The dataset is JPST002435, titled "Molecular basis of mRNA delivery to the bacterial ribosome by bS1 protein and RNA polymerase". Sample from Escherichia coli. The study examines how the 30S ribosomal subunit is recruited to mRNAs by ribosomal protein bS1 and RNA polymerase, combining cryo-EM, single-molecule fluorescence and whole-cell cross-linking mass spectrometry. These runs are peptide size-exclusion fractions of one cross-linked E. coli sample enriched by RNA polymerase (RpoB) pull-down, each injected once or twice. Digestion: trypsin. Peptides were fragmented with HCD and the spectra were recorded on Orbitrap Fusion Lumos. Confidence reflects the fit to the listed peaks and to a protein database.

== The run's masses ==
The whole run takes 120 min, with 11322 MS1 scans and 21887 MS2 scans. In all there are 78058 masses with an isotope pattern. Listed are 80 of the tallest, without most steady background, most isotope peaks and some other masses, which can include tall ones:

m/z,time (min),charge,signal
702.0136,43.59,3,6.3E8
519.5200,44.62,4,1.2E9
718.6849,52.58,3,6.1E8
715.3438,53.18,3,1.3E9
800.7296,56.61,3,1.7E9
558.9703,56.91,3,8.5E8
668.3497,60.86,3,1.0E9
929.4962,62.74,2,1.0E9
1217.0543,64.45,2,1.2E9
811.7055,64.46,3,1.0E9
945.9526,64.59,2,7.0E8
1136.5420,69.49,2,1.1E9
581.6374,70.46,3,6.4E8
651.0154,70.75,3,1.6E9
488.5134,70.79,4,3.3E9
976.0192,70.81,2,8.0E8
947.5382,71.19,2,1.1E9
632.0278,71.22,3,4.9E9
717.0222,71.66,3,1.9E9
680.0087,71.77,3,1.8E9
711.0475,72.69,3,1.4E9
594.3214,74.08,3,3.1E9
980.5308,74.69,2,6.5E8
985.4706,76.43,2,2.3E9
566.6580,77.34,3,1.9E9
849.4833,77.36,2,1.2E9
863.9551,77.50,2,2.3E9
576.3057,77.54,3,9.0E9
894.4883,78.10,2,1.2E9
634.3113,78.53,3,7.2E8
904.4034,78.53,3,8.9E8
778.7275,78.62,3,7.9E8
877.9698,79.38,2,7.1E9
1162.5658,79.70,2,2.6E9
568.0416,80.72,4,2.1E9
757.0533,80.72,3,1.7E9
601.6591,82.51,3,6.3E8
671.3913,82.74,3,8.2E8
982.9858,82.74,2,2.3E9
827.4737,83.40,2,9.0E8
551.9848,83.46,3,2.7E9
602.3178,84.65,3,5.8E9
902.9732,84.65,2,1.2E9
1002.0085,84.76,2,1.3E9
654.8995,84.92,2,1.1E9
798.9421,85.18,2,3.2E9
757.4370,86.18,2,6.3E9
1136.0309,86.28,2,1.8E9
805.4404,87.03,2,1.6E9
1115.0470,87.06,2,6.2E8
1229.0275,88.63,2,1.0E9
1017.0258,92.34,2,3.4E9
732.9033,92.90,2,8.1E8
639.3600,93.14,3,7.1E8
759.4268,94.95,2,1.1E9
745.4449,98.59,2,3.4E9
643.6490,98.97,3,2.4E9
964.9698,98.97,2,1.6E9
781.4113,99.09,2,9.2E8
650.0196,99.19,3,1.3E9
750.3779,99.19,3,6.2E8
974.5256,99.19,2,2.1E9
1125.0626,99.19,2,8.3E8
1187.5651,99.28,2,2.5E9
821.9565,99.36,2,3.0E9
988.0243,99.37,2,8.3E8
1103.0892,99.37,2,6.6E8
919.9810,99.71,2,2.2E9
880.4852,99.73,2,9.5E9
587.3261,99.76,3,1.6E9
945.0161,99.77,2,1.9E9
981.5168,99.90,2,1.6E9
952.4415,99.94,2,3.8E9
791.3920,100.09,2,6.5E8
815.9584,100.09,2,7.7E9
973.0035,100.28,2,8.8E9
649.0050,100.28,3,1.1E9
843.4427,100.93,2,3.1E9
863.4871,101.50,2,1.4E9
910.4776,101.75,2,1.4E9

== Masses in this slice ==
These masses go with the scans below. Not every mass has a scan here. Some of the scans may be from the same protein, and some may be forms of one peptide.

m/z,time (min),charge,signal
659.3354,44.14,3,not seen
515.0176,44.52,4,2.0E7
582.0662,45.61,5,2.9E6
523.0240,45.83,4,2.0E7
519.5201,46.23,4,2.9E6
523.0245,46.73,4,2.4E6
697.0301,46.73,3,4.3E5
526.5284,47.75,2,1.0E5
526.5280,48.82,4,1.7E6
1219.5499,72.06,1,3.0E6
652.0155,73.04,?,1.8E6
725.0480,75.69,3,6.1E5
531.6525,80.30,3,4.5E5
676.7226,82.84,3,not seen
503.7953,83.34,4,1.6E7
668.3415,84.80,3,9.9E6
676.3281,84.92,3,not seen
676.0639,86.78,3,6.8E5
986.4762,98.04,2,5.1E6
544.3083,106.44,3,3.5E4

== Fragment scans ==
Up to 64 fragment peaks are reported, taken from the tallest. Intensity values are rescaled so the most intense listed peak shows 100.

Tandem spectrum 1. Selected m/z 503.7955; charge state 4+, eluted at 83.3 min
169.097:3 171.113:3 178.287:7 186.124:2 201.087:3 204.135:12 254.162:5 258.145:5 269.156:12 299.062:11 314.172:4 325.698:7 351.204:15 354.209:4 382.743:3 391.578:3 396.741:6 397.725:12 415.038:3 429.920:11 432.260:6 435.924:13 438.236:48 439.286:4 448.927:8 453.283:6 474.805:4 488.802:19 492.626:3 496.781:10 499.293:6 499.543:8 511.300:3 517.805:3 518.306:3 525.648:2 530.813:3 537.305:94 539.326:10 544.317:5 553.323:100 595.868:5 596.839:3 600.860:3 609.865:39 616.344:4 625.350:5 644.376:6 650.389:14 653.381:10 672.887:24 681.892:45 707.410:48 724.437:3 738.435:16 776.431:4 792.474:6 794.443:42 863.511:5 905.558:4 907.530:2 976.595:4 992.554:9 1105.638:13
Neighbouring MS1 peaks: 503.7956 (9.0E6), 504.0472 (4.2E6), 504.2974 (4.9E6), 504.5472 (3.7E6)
Best match: RPKEPAILAEISGIVSFGK (confidence 0.99)
From: DNA-directed RNA polymerase subunit beta' (rpoC, P0A8T8)
Assignments: {"int(PA)": 169.097, "int(GI)": 171.113, "y(2)-H2O": 186.124, "int(AE)": 201.087, "y(2)": 204.135, "b(2)": 254.162, "int(KE)": 258.145, "y(5)^2": 269.156, "int(LAE)": 314.172, "y(6)^2": 325.698, "y(3)": 351.204, "y(7)^2": 354.209, "b(7)^2": 396.741, "y(8)^2": 397.725, "b(12)^3": 435.924, "y(4)": 438.236, "b(8)^2": 453.283, "b(9)^2": 488.802, "b(14)^3": 492.626, "prec-H2O^4": 499.293, "prec-NH3^4": 499.543, "b(4)": 511.300, "b(15)^3": 525.648, "y(5)": 537.305, "b(10)-H2O^2": 544.317, "b(10)^2": 553.323, "b(11)-H2O^2": 600.860, "b(11)^2": 609.865, "b(12)-H2O^2": 644.376, "y(6)": 650.389, "b(12)^2": 653.381, "b(13)-H2O^2": 672.887, "b(13)^2": 681.892, "y(7)": 707.410, "b(14)^2": 738.435, "y(8)-H2O": 776.431, "b(7)": 792.474, "y(8)": 794.443, "b(8)": 905.558, "y(9)": 907.530, "b(9)": 976.595, "b(10)": 1105.638}

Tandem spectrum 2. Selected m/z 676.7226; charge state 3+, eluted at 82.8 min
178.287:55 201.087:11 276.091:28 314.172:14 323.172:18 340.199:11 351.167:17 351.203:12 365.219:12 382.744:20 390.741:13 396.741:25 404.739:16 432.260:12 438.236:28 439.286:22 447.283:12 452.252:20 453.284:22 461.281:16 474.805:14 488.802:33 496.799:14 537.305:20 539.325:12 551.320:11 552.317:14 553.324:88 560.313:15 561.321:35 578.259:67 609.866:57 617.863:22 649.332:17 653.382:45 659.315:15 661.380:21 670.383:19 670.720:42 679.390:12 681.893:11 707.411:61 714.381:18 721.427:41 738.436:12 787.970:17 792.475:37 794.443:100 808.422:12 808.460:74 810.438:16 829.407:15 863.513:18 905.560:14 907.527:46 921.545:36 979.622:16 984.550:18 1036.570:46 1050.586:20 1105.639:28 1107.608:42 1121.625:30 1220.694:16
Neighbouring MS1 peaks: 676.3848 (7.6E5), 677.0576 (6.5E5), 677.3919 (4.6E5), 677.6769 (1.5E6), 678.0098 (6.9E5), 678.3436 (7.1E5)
Best match: no confident match

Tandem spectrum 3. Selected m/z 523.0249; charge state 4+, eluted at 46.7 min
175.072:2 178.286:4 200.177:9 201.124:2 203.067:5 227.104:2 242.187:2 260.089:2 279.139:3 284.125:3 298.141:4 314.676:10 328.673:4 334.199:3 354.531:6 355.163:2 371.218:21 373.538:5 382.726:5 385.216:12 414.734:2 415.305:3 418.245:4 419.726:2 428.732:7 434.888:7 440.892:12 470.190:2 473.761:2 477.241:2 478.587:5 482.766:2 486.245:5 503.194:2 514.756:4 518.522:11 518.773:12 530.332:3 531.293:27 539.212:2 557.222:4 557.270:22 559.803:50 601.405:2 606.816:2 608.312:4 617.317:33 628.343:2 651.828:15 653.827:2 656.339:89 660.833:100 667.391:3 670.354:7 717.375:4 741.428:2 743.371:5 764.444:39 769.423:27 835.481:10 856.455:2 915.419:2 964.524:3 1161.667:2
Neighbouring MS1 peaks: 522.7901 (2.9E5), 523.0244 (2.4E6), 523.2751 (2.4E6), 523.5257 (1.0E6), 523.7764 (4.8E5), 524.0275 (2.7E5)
Best match: VERGDVISDGPEAPHDILR[Methyl] (confidence 0.55); or VERGDVISDGPEAPHD[Methyl]ILR (confidence 0.35)
Localization is not certain.
From: DNA-directed RNA polymerase subunit beta' (rpoC, P0A8T8)
Assignments for the first candidate: {"int(SD-CO)": 175.072, "a(2)": 201.124, "int(SD)": 203.067, "int(PE)": 227.104, "int(SDG)": 260.089, "b(5)^2": 279.139, "int(GPE)": 284.125, "int(PEA)": 298.141, "b(6)^2": 328.673, "y(5)^2": 334.199, "y(9)^3": 354.531, "int(GPEA)": 355.163, "y(10)^3": 373.538, "y(6)^2": 382.726, "y(3)": 415.305, "y(7)^2": 418.245, "b(8)-H2O^2": 419.726, "b(8)^2": 428.732, "y(12)^3": 440.892, "y(8)-H2O^2": 473.761, "b(9)-H2O^2": 477.241, "y(13)^3": 478.587, "y(8)^2": 482.766, "b(9)^2": 486.245, "b(10)^2": 514.756, "prec-H2O^4": 518.522, "prec-NH3^4": 518.773, "y(4)": 530.332, "y(9)^2": 531.293, "b(5)": 557.270, "y(10)^2": 559.803, "y(11)-H2O^2": 608.312, "y(11)^2": 617.317, "a(6)": 628.343, "y(12)-H2O^2": 651.828, "b(6)": 656.339, "y(12)^2": 660.833, "y(5)": 667.391, "y(13)^2": 717.375, "a(7)": 741.428, "y(6)": 764.444, "b(7)": 769.423, "y(7)": 835.481, "b(8)": 856.455, "y(8)": 964.524}

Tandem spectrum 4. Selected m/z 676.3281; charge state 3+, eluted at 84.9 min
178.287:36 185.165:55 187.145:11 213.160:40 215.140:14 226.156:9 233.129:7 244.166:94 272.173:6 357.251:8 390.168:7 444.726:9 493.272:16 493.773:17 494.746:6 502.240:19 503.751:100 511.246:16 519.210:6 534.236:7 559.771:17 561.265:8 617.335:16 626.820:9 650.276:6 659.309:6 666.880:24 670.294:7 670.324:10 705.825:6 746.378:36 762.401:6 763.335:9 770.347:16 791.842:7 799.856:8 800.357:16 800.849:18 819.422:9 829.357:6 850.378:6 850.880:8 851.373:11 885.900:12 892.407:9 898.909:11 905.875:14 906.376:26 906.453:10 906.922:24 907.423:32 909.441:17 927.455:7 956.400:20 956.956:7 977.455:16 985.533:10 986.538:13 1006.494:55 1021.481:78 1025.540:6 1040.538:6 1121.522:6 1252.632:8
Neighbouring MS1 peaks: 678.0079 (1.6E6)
Best match: LVITPVDGSDPYEEMIPK with an aluminium ion in place of three protons (+23.958 Da); the site is not settled (confidence 0.90)
From: DNA-directed RNA polymerase subunit beta' (rpoC, P0A8T8)
Assignments: {"a(2)": 185.165, "int(IT-CO)": 187.145, "b(2)": 213.160, "int(IT)": 215.140, "y(2)-H2O": 226.156, "y(2)": 244.166, "y(3)": 357.251, "int(PYE)": 390.168, "y(8)-H2O^2": 494.746, "y(8)^2": 503.751, "int(PYEE)": 519.210, "y(9)^2": 561.265, "y(5)": 617.335, "prec-H2O^3": 670.324, "y(6)": 746.378, "b(7)": 762.401, "int(PYEEMI)": 763.335, "y(14)-H2O^2": 791.842, "y(14)^2": 800.849, "b(8)": 819.422, "y(15)^2": 851.373, "y(7)-NH3": 892.407, "y(16)-H2O^2": 898.909, "b(9)": 906.453, "y(7)": 909.441, "y(8)": 1006.494, "b(10)": 1021.481, "y(9)": 1121.522}

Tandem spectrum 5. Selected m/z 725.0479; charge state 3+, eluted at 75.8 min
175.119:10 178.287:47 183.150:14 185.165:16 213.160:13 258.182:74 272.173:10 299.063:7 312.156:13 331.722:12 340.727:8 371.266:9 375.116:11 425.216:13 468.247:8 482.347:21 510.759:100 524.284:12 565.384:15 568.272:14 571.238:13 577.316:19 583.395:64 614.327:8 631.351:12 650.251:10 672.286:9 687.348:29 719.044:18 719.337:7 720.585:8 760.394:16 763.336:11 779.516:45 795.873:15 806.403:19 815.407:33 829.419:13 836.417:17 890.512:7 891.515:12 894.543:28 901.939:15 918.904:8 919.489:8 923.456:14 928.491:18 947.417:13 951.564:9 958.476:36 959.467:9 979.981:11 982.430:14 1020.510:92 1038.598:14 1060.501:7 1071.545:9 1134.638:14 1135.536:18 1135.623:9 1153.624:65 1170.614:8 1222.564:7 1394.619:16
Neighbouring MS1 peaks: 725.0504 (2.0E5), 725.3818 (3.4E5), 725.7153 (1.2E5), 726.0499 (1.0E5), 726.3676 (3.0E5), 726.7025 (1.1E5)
Best match: not identified

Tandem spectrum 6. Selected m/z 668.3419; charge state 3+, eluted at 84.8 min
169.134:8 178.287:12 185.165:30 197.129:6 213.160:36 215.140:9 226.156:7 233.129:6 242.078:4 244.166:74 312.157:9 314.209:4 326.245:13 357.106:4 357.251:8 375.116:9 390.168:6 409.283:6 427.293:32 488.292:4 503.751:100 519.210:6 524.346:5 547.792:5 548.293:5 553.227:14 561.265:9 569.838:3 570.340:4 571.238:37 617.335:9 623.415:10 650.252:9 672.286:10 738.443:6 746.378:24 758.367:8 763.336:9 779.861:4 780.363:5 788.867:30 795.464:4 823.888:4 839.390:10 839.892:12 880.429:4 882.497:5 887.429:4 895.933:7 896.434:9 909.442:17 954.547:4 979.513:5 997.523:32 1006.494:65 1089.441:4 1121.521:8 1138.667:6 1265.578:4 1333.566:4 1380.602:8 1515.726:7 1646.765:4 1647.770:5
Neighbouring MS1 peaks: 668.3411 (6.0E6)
Against scan 4, the neutral mass is about 23.96 Da lighter. Recurring here: scan 4's y(3), y(5), y(6), y(7), y(8), y(8)^2, y(9) and y(9)^2. Shifted by that mass, divided by the ion's charge: scan 4's b(7) to 738.443, b(8) to 795.464, b(9) to 882.497, b(10) to 997.523, y(14)^2 to 788.867.
Best match: LVITPVDGSDPYEEMIPK (confidence 0.99)
From: DNA-directed RNA polymerase subunit beta' (rpoC, P0A8T8)
Assignments: {"int(PV-CO)": 169.134, "a(2)": 185.165, "int(PV)": 197.129, "b(2)": 213.160, "int(IT)": 215.140, "y(2)-H2O": 226.156, "y(2)": 244.166, "int(PVD)": 312.157, "int(VIT)": 314.209, "b(3)": 326.245, "y(3)": 357.251, "int(DGSD)": 375.116, "int(PYE)": 390.168, "b(4)-H2O": 409.283, "b(4)": 427.293, "y(4)": 488.292, "y(8)^2": 503.751, "int(PYEE)": 519.210, "b(5)": 524.346, "y(9)^2": 561.265, "int(PVDGSD)": 571.238, "y(5)": 617.335, "b(6)": 623.415, "int(PYEEM)": 650.252, "b(7)": 738.443, "y(6)": 746.378, "int(PYEEMI)": 763.336, "y(14)-H2O^2": 779.861, "y(14)-H2O^2 M+1": 780.363, "y(14)^2": 788.867, "b(8)": 795.464, "y(15)^2": 839.390, "y(15)^2 M+1": 839.892, "b(9)": 882.497, "y(16)^2": 895.933, "y(16)^2 M+1": 896.434, "y(7)": 909.442, "b(10)-H2O": 979.513, "b(10)": 997.523, "y(8)": 1006.494, "y(9)": 1121.521, "y(11)": 1265.578, "y(12)": 1380.602, "b(14)": 1515.726, "b(15)": 1646.765, "b(15) M+1": 1647.770}

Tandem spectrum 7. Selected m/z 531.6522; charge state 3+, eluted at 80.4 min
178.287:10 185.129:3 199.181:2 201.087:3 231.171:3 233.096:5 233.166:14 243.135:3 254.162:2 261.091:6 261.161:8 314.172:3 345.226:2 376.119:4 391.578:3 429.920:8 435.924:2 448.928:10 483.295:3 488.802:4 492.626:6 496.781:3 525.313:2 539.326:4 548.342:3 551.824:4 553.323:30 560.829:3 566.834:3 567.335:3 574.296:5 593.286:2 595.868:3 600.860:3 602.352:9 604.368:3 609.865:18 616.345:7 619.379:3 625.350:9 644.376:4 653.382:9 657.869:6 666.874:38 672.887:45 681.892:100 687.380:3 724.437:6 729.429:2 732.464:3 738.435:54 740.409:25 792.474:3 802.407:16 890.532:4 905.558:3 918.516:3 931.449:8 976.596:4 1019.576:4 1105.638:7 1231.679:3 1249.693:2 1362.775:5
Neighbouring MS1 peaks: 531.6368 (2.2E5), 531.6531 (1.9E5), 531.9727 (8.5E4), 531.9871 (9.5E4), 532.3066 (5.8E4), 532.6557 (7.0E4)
Compared with scan 1, this peptide measures about 419.22 Da lighter. Shared peaks include scan 1's b(9), b(9)^2, b(10), b(10)^2, b(11)^2, b(12)^2, b(13)^2 and b(14)^2. Moved by the same mass: that scan's y(6) to 231.171 (y(2) here).
Best match: RPKEPAILAEISGIV (confidence 0.99)
From: DNA-directed RNA polymerase subunit beta' (rpoC, P0A8T8)
Assignments: {"int(AI)": 185.129, "int(AE)": 201.087, "y(2)": 231.171, "int(EI)": 243.135, "b(2)": 254.162, "int(LAE)": 314.172, "b(9)^2": 488.802, "b(10)^2": 553.323, "b(11)-H2O^2": 600.860, "b(11)^2": 609.865, "b(12)-H2O^2": 644.376, "b(12)^2": 653.382, "b(13)-H2O^2": 672.887, "b(13)^2": 681.892, "b(14)-H2O^2": 729.429, "b(14)^2": 738.435, "b(7)": 792.474, "b(8)": 905.558, "b(9)": 976.596, "b(10)": 1105.638, "b(13)": 1362.775}

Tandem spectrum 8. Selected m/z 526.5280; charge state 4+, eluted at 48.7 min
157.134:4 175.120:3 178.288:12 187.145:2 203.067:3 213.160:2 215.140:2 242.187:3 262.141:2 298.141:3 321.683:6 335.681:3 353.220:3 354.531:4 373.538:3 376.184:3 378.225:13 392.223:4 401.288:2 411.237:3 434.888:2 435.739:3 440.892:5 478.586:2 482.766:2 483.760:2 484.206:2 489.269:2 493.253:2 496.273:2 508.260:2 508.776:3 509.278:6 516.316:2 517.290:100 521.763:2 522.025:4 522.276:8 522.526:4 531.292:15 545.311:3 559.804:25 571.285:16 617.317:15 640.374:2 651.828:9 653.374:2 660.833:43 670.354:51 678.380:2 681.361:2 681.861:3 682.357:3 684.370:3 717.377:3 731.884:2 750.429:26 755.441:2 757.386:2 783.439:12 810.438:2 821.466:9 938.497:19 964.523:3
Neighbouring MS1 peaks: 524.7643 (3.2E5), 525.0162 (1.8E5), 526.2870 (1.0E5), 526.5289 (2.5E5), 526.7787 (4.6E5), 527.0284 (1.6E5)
Best match: VE[Methyl]RGDVISDGPE[Methyl]APHDILR (confidence 0.45); or VER[Methyl]GDVISDGPE[Methyl]APHDILR (confidence 0.25); or VERGD[Methyl]VISDGPE[Methyl]APHDILR (confidence 0.20)
Localization is not certain.
From: DNA-directed RNA polymerase subunit beta' (rpoC, P0A8T8)
Assignments for the first candidate: {"y(1)": 175.120, "int(SD)": 203.067, "int(VI)": 213.160, "a(2)": 215.140, "int(GPE[Methyl])": 298.141, "b(6)^2": 335.681, "y(9)^3": 354.531, "y(10)^3": 373.538, "b(7)^2": 392.223, "y(3)": 401.288, "y(7)^2": 411.237, "b(8)^2": 435.739, "y(12)^3": 440.892, "y(13)^3": 478.586, "y(8)^2": 482.766, "b(9)^2": 493.253, "y(4)": 516.316, "b(10)^2": 521.763, "prec-H2O^4": 522.025, "prec-NH3^4": 522.276, "prec-NH3^4 M+1": 522.526, "y(9)^2": 531.292, "y(10)^2": 559.804, "b(5)": 571.285, "y(11)^2": 617.317, "y(12)-H2O^2": 651.828, "y(5)": 653.374, "y(12)^2": 660.833, "b(6)": 670.354, "y(13)^2": 717.377, "y(6)": 750.429, "a(7)": 755.441, "b(7)": 783.439, "y(7)": 821.466, "y(8)": 964.523}

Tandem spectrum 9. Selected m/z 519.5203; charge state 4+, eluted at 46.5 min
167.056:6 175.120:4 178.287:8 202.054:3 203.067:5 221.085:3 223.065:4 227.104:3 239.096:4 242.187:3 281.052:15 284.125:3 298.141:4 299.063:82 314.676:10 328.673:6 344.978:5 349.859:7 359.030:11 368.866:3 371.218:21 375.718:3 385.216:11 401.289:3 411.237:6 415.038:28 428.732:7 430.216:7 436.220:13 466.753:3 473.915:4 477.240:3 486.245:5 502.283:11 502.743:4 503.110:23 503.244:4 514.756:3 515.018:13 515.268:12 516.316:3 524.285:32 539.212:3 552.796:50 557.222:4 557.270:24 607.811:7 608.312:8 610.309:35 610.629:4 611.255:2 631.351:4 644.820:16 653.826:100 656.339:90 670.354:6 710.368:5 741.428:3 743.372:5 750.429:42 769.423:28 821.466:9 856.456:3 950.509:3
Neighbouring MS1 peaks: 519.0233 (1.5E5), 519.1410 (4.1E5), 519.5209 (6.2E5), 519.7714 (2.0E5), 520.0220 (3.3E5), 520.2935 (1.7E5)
Best match: VERGDVISDGPEAPHDILR (confidence 0.99)
From: DNA-directed RNA polymerase subunit beta' (rpoC, P0A8T8)
Assignments: {"y(1)": 175.120, "int(SD)": 203.067, "int(PE)": 227.104, "int(GPE)": 284.125, "int(PEA)": 298.141, "b(6)^2": 328.673, "y(9)^3": 349.859, "y(10)^3": 368.866, "y(6)^2": 375.718, "y(3)": 401.289, "y(7)^2": 411.237, "b(8)^2": 428.732, "y(12)^3": 436.220, "y(8)-H2O^2": 466.753, "y(13)^3": 473.915, "b(9)-H2O^2": 477.240, "b(9)^2": 486.245, "b(10)^2": 514.756, "prec-H2O^4": 515.018, "prec-NH3^4": 515.268, "y(4)": 516.316, "y(9)^2": 524.285, "y(10)^2": 552.796, "b(5)": 557.270, "y(11)^2": 610.309, "y(12)-H2O^2": 644.820, "y(12)^2": 653.826, "b(6)": 656.339, "y(13)^2": 710.368, "a(7)": 741.428, "y(6)": 750.429, "b(7)": 769.423, "y(7)": 821.466, "b(8)": 856.456, "y(8)": 950.509}

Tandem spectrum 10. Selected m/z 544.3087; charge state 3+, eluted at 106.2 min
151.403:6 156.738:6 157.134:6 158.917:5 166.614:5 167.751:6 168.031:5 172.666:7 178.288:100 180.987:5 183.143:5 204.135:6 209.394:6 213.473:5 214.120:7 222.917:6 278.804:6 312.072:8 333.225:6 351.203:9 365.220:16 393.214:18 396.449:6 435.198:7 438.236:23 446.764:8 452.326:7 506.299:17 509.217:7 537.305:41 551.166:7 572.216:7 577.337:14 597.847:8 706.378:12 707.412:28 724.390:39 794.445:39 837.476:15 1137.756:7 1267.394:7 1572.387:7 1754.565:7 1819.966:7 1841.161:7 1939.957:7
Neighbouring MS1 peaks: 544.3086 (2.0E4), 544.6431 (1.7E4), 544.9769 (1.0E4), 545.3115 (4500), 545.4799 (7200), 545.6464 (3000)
Relative to scan 1, this peptide measures about 381.25 Da lighter. Recurring here: that scan's y(2), y(3), y(4), y(5), y(7) and y(8). Shifted by that mass: scan 1's b(10) to 724.390 (b(7) here).
Best match: EPAILAEISGIVSFGK (confidence 0.90)
From: DNA-directed RNA polymerase subunit beta' (rpoC, P0A8T8)
Assignments: {"y(2)": 204.135, "y(3)": 351.203, "b(4)-H2O": 393.214, "y(4)": 438.236, "b(5)-H2O": 506.299, "y(5)": 537.305, "b(6)-H2O": 577.337, "b(7)-H2O": 706.378, "y(7)": 707.412, "b(7)": 724.390, "y(8)": 794.445, "b(8)": 837.476}

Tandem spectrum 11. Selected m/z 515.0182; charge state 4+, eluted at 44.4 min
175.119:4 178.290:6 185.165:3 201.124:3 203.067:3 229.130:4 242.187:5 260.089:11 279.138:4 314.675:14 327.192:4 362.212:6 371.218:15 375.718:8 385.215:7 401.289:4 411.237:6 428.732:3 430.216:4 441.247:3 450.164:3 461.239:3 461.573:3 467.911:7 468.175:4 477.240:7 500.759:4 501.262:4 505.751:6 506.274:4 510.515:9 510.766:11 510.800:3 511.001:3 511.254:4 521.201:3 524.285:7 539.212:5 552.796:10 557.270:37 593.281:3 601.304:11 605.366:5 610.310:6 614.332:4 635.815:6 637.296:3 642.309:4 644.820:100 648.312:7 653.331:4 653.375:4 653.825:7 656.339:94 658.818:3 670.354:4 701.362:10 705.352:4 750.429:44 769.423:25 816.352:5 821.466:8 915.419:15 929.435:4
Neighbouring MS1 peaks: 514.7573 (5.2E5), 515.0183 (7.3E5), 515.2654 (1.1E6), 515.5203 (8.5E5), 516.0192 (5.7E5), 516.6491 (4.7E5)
Compared with scan 9, this peptide measures about 18.01 Da lighter. Recurring here: that scan's y(1), y(3), y(6), y(6)^2, y(7), y(7)^2, y(9)^2 and y(10)^2. Moved by the same mass, divided by the ion's charge: scan 9's b(9)^2 to 477.240, b(10)^2 to 505.751, y(11)^2 to 601.304, y(12)^2 to 644.820, y(12)^3 to 430.216.
Best match: VERGDVISD[Dehydrated]GPEAPHDILR (confidence 0.75); or VERGDVIS[Dehydrated]DGPEAPHDILR (confidence 0.15)
Localization is not certain.
From: DNA-directed RNA polymerase subunit beta' (rpoC, P0A8T8)
Assignments for the first candidate: {"y(1)": 175.119, "a(2)": 201.124, "b(5)^2": 279.138, "y(5)^2": 327.192, "y(6)^2": 375.718, "y(3)": 401.289, "y(7)^2": 411.237, "b(8)^2": 428.732, "y(12)^3": 430.216, "y(13)^3": 467.911, "b(9)^2": 477.240, "b(10)^2": 505.751, "prec-H2O^4": 510.515, "prec-NH3^4": 510.766, "y(9)^2": 524.285, "y(10)^2": 552.796, "b(5)": 557.270, "y(11)^2": 601.304, "y(12)-H2O^2": 635.815, "y(12)^2": 644.820, "y(18)^3": 653.331, "y(5)": 653.375, "b(6)": 656.339, "y(13)^2": 701.362, "y(6)": 750.429, "b(7)": 769.423, "y(7)": 821.466}

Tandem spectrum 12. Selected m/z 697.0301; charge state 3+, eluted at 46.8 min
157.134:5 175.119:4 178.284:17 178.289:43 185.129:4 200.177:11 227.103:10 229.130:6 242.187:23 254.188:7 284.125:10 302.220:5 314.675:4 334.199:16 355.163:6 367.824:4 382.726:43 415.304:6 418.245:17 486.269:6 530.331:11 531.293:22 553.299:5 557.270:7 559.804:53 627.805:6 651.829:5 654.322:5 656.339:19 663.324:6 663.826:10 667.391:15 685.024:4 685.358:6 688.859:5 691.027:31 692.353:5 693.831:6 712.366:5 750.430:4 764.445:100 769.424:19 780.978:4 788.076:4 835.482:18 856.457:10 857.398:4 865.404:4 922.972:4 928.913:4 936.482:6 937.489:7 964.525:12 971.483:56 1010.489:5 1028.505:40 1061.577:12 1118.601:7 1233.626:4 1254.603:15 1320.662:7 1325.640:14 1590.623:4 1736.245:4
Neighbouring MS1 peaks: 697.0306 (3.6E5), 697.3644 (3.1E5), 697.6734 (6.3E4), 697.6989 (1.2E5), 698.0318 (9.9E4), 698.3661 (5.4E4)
Relative to scan 9, the neutral mass is about 14.02 Da heavier. The peaks in common include scan 9's b(5), b(6), b(7) and b(8). Shifted by that mass, divided by the ion's charge: that scan's y(3) to 415.304, y(4) to 530.331, y(6) to 764.445, y(6)^2 to 382.726, y(7) to 835.482.
Best match: VERGDVISDGPEAPHDILR[Methyl] (confidence 0.60); or VERGDVISDGPEAPHD[Methyl]ILR (confidence 0.20)
Localization is not certain.
From: DNA-directed RNA polymerase subunit beta' (rpoC, P0A8T8), if the peptide is right
Assignments for the first candidate: {"int(PE)": 227.103, "int(GPE)": 284.125, "y(2)": 302.220, "y(5)^2": 334.199, "int(GPEA)": 355.163, "y(6)^2": 382.726, "y(3)": 415.304, "y(7)^2": 418.245, "y(4)": 530.331, "y(9)^2": 531.293, "b(5)": 557.270, "y(10)^2": 559.804, "b(12)^2": 627.805, "y(12)-H2O^2": 651.829, "b(13)-H2O^2": 654.322, "b(6)": 656.339, "b(13)^2": 663.324, "y(5)": 667.391, "prec-H2O^3": 691.027, "y(6)": 764.445, "b(7)": 769.424, "y(7)": 835.482, "b(8)": 856.457, "y(8)": 964.525, "b(9)": 971.483, "b(10)-H2O": 1010.489, "b(10)": 1028.505, "y(9)": 1061.577, "y(10)": 1118.601, "y(11)": 1233.626, "b(12)": 1254.603, "y(12)": 1320.662, "b(13)": 1325.640}

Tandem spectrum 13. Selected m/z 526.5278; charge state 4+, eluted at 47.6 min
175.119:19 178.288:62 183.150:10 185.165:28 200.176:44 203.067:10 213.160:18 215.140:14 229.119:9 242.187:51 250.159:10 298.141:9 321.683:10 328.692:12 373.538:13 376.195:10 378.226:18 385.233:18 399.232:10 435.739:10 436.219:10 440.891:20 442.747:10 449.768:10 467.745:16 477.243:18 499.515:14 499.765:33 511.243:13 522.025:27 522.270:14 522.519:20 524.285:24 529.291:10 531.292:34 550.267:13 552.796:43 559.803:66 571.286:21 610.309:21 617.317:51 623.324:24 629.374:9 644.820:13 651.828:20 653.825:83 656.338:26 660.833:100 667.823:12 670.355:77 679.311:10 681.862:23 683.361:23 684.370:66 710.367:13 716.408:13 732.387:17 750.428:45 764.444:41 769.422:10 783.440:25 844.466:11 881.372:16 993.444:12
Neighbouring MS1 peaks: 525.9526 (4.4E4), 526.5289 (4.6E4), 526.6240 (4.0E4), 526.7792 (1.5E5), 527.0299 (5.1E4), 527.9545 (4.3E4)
Best match: no confident match

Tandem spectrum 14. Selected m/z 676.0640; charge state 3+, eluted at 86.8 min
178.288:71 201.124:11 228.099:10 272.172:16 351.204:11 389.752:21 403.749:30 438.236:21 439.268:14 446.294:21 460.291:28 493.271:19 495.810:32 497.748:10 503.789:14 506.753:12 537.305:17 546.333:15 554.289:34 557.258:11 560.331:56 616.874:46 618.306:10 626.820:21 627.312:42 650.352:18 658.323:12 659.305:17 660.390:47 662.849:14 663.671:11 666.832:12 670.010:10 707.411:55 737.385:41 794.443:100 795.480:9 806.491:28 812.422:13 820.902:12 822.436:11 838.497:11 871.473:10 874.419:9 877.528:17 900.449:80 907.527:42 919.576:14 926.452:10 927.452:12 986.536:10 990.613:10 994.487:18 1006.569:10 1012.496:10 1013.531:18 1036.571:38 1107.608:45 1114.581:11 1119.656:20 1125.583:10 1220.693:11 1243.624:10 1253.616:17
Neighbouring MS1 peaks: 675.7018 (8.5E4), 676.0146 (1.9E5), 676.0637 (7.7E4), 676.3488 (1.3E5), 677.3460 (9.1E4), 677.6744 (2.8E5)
Relative to scan 1, the neutral mass is about 14.02 Da heavier. Recurring here: scan 1's y(3), y(4), y(5), y(7), y(8) and y(9). Moved by the same mass, divided by the ion's charge: that scan's b(7) to 806.491, b(7)^2 to 403.749, b(8) to 919.576, b(8)^2 to 460.291, b(9) to 990.613.
Best match: RPKE[Methyl]PAILAEISGIVSFGK (confidence 0.50); or R[Methyl]PKEPAILAEISGIVSFGK (confidence 0.25); or RPK[Methyl]EPAILAEISGIVSFGK (confidence 0.10)
Localization is not certain.
From: DNA-directed RNA polymerase subunit beta' (rpoC, P0A8T8)
Assignments for the first candidate: {"int(IS)": 201.124, "y(3)": 351.204, "b(7)^2": 403.749, "y(4)": 438.236, "b(8)^2": 460.291, "b(9)^2": 495.810, "y(5)": 537.305, "b(10)^2": 560.331, "b(11)^2": 616.874, "b(12)^2": 660.390, "y(7)": 707.411, "y(8)": 794.443, "b(7)": 806.491, "b(16)^2": 838.497, "y(9)": 907.527, "b(8)": 919.576, "b(9)": 990.613, "y(10)": 1036.571, "y(11)": 1107.608, "b(10)": 1119.656, "y(12)": 1220.693}

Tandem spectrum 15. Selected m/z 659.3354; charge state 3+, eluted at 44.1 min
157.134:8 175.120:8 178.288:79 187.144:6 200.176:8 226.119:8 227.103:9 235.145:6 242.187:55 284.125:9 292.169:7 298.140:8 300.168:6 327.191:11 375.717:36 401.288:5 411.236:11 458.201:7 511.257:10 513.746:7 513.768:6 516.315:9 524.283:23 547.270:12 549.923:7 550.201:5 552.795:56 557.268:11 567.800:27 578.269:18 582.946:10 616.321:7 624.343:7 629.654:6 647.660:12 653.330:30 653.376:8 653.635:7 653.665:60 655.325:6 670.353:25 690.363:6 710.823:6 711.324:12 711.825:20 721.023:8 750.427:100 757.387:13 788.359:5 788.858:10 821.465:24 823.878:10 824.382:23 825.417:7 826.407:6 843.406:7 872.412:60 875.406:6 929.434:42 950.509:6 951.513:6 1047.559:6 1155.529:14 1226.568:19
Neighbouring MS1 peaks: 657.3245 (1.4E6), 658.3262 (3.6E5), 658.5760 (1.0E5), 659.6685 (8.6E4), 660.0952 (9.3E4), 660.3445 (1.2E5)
Relative to scan 9, this peptide measures about 99.07 Da lighter. Recurring here: that scan's y(4), y(6), y(6)^2, y(7), y(7)^2, y(8), y(9)^2 and y(10)^2. Shifted by that mass: scan 9's b(5) to 458.201 (b(4) here), b(6) to 557.268 (b(5) here), b(7) to 670.353 (b(6) here), b(8) to 757.387 (b(7) here).
Best match: ERGDVISDGPEAPHDILR (confidence 0.98)
From: DNA-directed RNA polymerase subunit beta' (rpoC, P0A8T8)
Assignments: {"y(1)": 175.120, "int(PE)": 227.103, "int(GPE)": 284.125, "int(PEA)": 298.140, "y(5)^2": 327.191, "y(6)^2": 375.717, "y(3)": 401.288, "y(7)^2": 411.236, "b(4)": 458.201, "b(10)^2": 513.746, "y(4)": 516.315, "y(9)^2": 524.283, "y(10)^2": 552.795, "b(5)": 557.268, "b(11)^2": 578.269, "y(17)^3": 616.321, "prec-H2O^3": 653.330, "y(5)": 653.376, "prec-NH3^3": 653.665, "b(6)": 670.353, "y(6)": 750.427, "b(7)": 757.387, "b(15)^2": 788.359, "b(15)^2 M+1": 788.858, "y(7)": 821.465, "b(8)": 872.412, "b(9)": 929.434, "y(8)": 950.509, "y(8) M+1": 951.513, "y(9)": 1047.559, "b(11)": 1155.529, "b(12)": 1226.568}

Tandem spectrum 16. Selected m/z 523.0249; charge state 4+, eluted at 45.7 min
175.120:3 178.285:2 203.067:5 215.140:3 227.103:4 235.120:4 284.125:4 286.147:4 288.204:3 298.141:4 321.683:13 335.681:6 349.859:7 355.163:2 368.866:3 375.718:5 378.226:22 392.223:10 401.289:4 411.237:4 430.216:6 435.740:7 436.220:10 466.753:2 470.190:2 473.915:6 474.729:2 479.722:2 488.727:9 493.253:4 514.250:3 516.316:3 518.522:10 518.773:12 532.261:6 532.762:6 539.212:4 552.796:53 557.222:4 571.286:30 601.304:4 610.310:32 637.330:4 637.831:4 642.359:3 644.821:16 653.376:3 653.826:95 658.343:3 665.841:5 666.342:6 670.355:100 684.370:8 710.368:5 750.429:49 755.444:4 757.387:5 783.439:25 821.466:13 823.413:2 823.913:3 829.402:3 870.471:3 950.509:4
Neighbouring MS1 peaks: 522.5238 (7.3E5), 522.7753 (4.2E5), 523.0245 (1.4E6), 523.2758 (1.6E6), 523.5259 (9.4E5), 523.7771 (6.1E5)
Best match: VE[Methyl]RGDVISDGPEAPHDILR (confidence 0.45); or VER[Methyl]GDVISDGPEAPHDILR (confidence 0.25); or VERGD[Methyl]VISDGPEAPHDILR (confidence 0.20)
Localization is not certain.
From: DNA-directed RNA polymerase subunit beta' (rpoC, P0A8T8)
Assignments for the first candidate: {"y(1)": 175.120, "int(SD)": 203.067, "a(2)": 215.140, "int(PE)": 227.103, "int(PH)": 235.120, "int(GPE)": 284.125, "b(5)^2": 286.147, "y(2)": 288.204, "int(PEA)": 298.141, "b(6)^2": 335.681, "y(9)^3": 349.859, "int(GPEA)": 355.163, "y(10)^3": 368.866, "y(6)^2": 375.718, "b(7)^2": 392.223, "y(3)": 401.289, "y(7)^2": 411.237, "b(8)^2": 435.740, "y(12)^3": 436.220, "y(8)-H2O^2": 466.753, "y(13)^3": 473.915, "b(9)^2": 493.253, "y(4)": 516.316, "prec-H2O^4": 518.522, "prec-NH3^4": 518.773, "y(10)^2": 552.796, "b(5)": 571.286, "y(11)^2": 610.310, "a(6)": 642.359, "y(12)-H2O^2": 644.821, "y(5)": 653.376, "y(12)^2": 653.826, "b(6)": 670.355, "y(13)^2": 710.368, "y(6)": 750.429, "a(7)": 755.444, "b(7)": 783.439, "y(7)": 821.466, "b(8)": 870.471, "y(8)": 950.509}

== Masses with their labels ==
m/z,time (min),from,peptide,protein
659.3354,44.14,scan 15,ERGDVISDGPEAPHDILR,rpoC
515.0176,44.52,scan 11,VERGDVISD[Dehydrated]GPEAPHDILR (site uncertain),rpoC
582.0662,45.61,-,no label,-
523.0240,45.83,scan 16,VE[Methyl]RGDVISDGPEAPHDILR (site uncertain),rpoC
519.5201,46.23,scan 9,VERGDVISDGPEAPHDILR,rpoC
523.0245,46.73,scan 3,VERGDVISDGPEAPHDILR[Methyl] (site uncertain),rpoC
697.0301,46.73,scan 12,VERGDVISDGPEAPHDILR[Methyl] (uncertain),"rpoC, if the peptide is right"
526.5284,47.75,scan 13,no label,-
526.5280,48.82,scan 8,VE[Methyl]RGDVISDGPE[Methyl]APHDILR (site uncertain),rpoC
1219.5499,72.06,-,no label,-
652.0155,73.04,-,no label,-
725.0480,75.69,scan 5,no label,-
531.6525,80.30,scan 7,RPKEPAILAEISGIV,rpoC
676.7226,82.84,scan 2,no label,-
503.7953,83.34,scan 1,RPKEPAILAEISGIVSFGK,rpoC
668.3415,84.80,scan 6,LVITPVDGSDPYEEMIPK,rpoC
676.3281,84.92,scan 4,LVITPVDGSDPYEEMIPK with an aluminium ion in place of three protons (+23.958 Da) (unlocalised),rpoC
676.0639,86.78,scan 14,RPKE[Methyl]PAILAEISGIVSFGK (site uncertain),rpoC
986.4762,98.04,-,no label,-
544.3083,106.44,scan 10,EPAILAEISGIVSFGK,rpoC

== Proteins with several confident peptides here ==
- Scans 1, 3, 4, 6, 7, 8, 9, 10, 11, 14, 15 and 16: 6 peptides of DNA-directed RNA polymerase subunit beta' (rpoC, P0A8T8). These scans cover residues 1149-1167, 1175-1192 and 1204-1222 of its 1407 residues. Scan 12 may belong here too.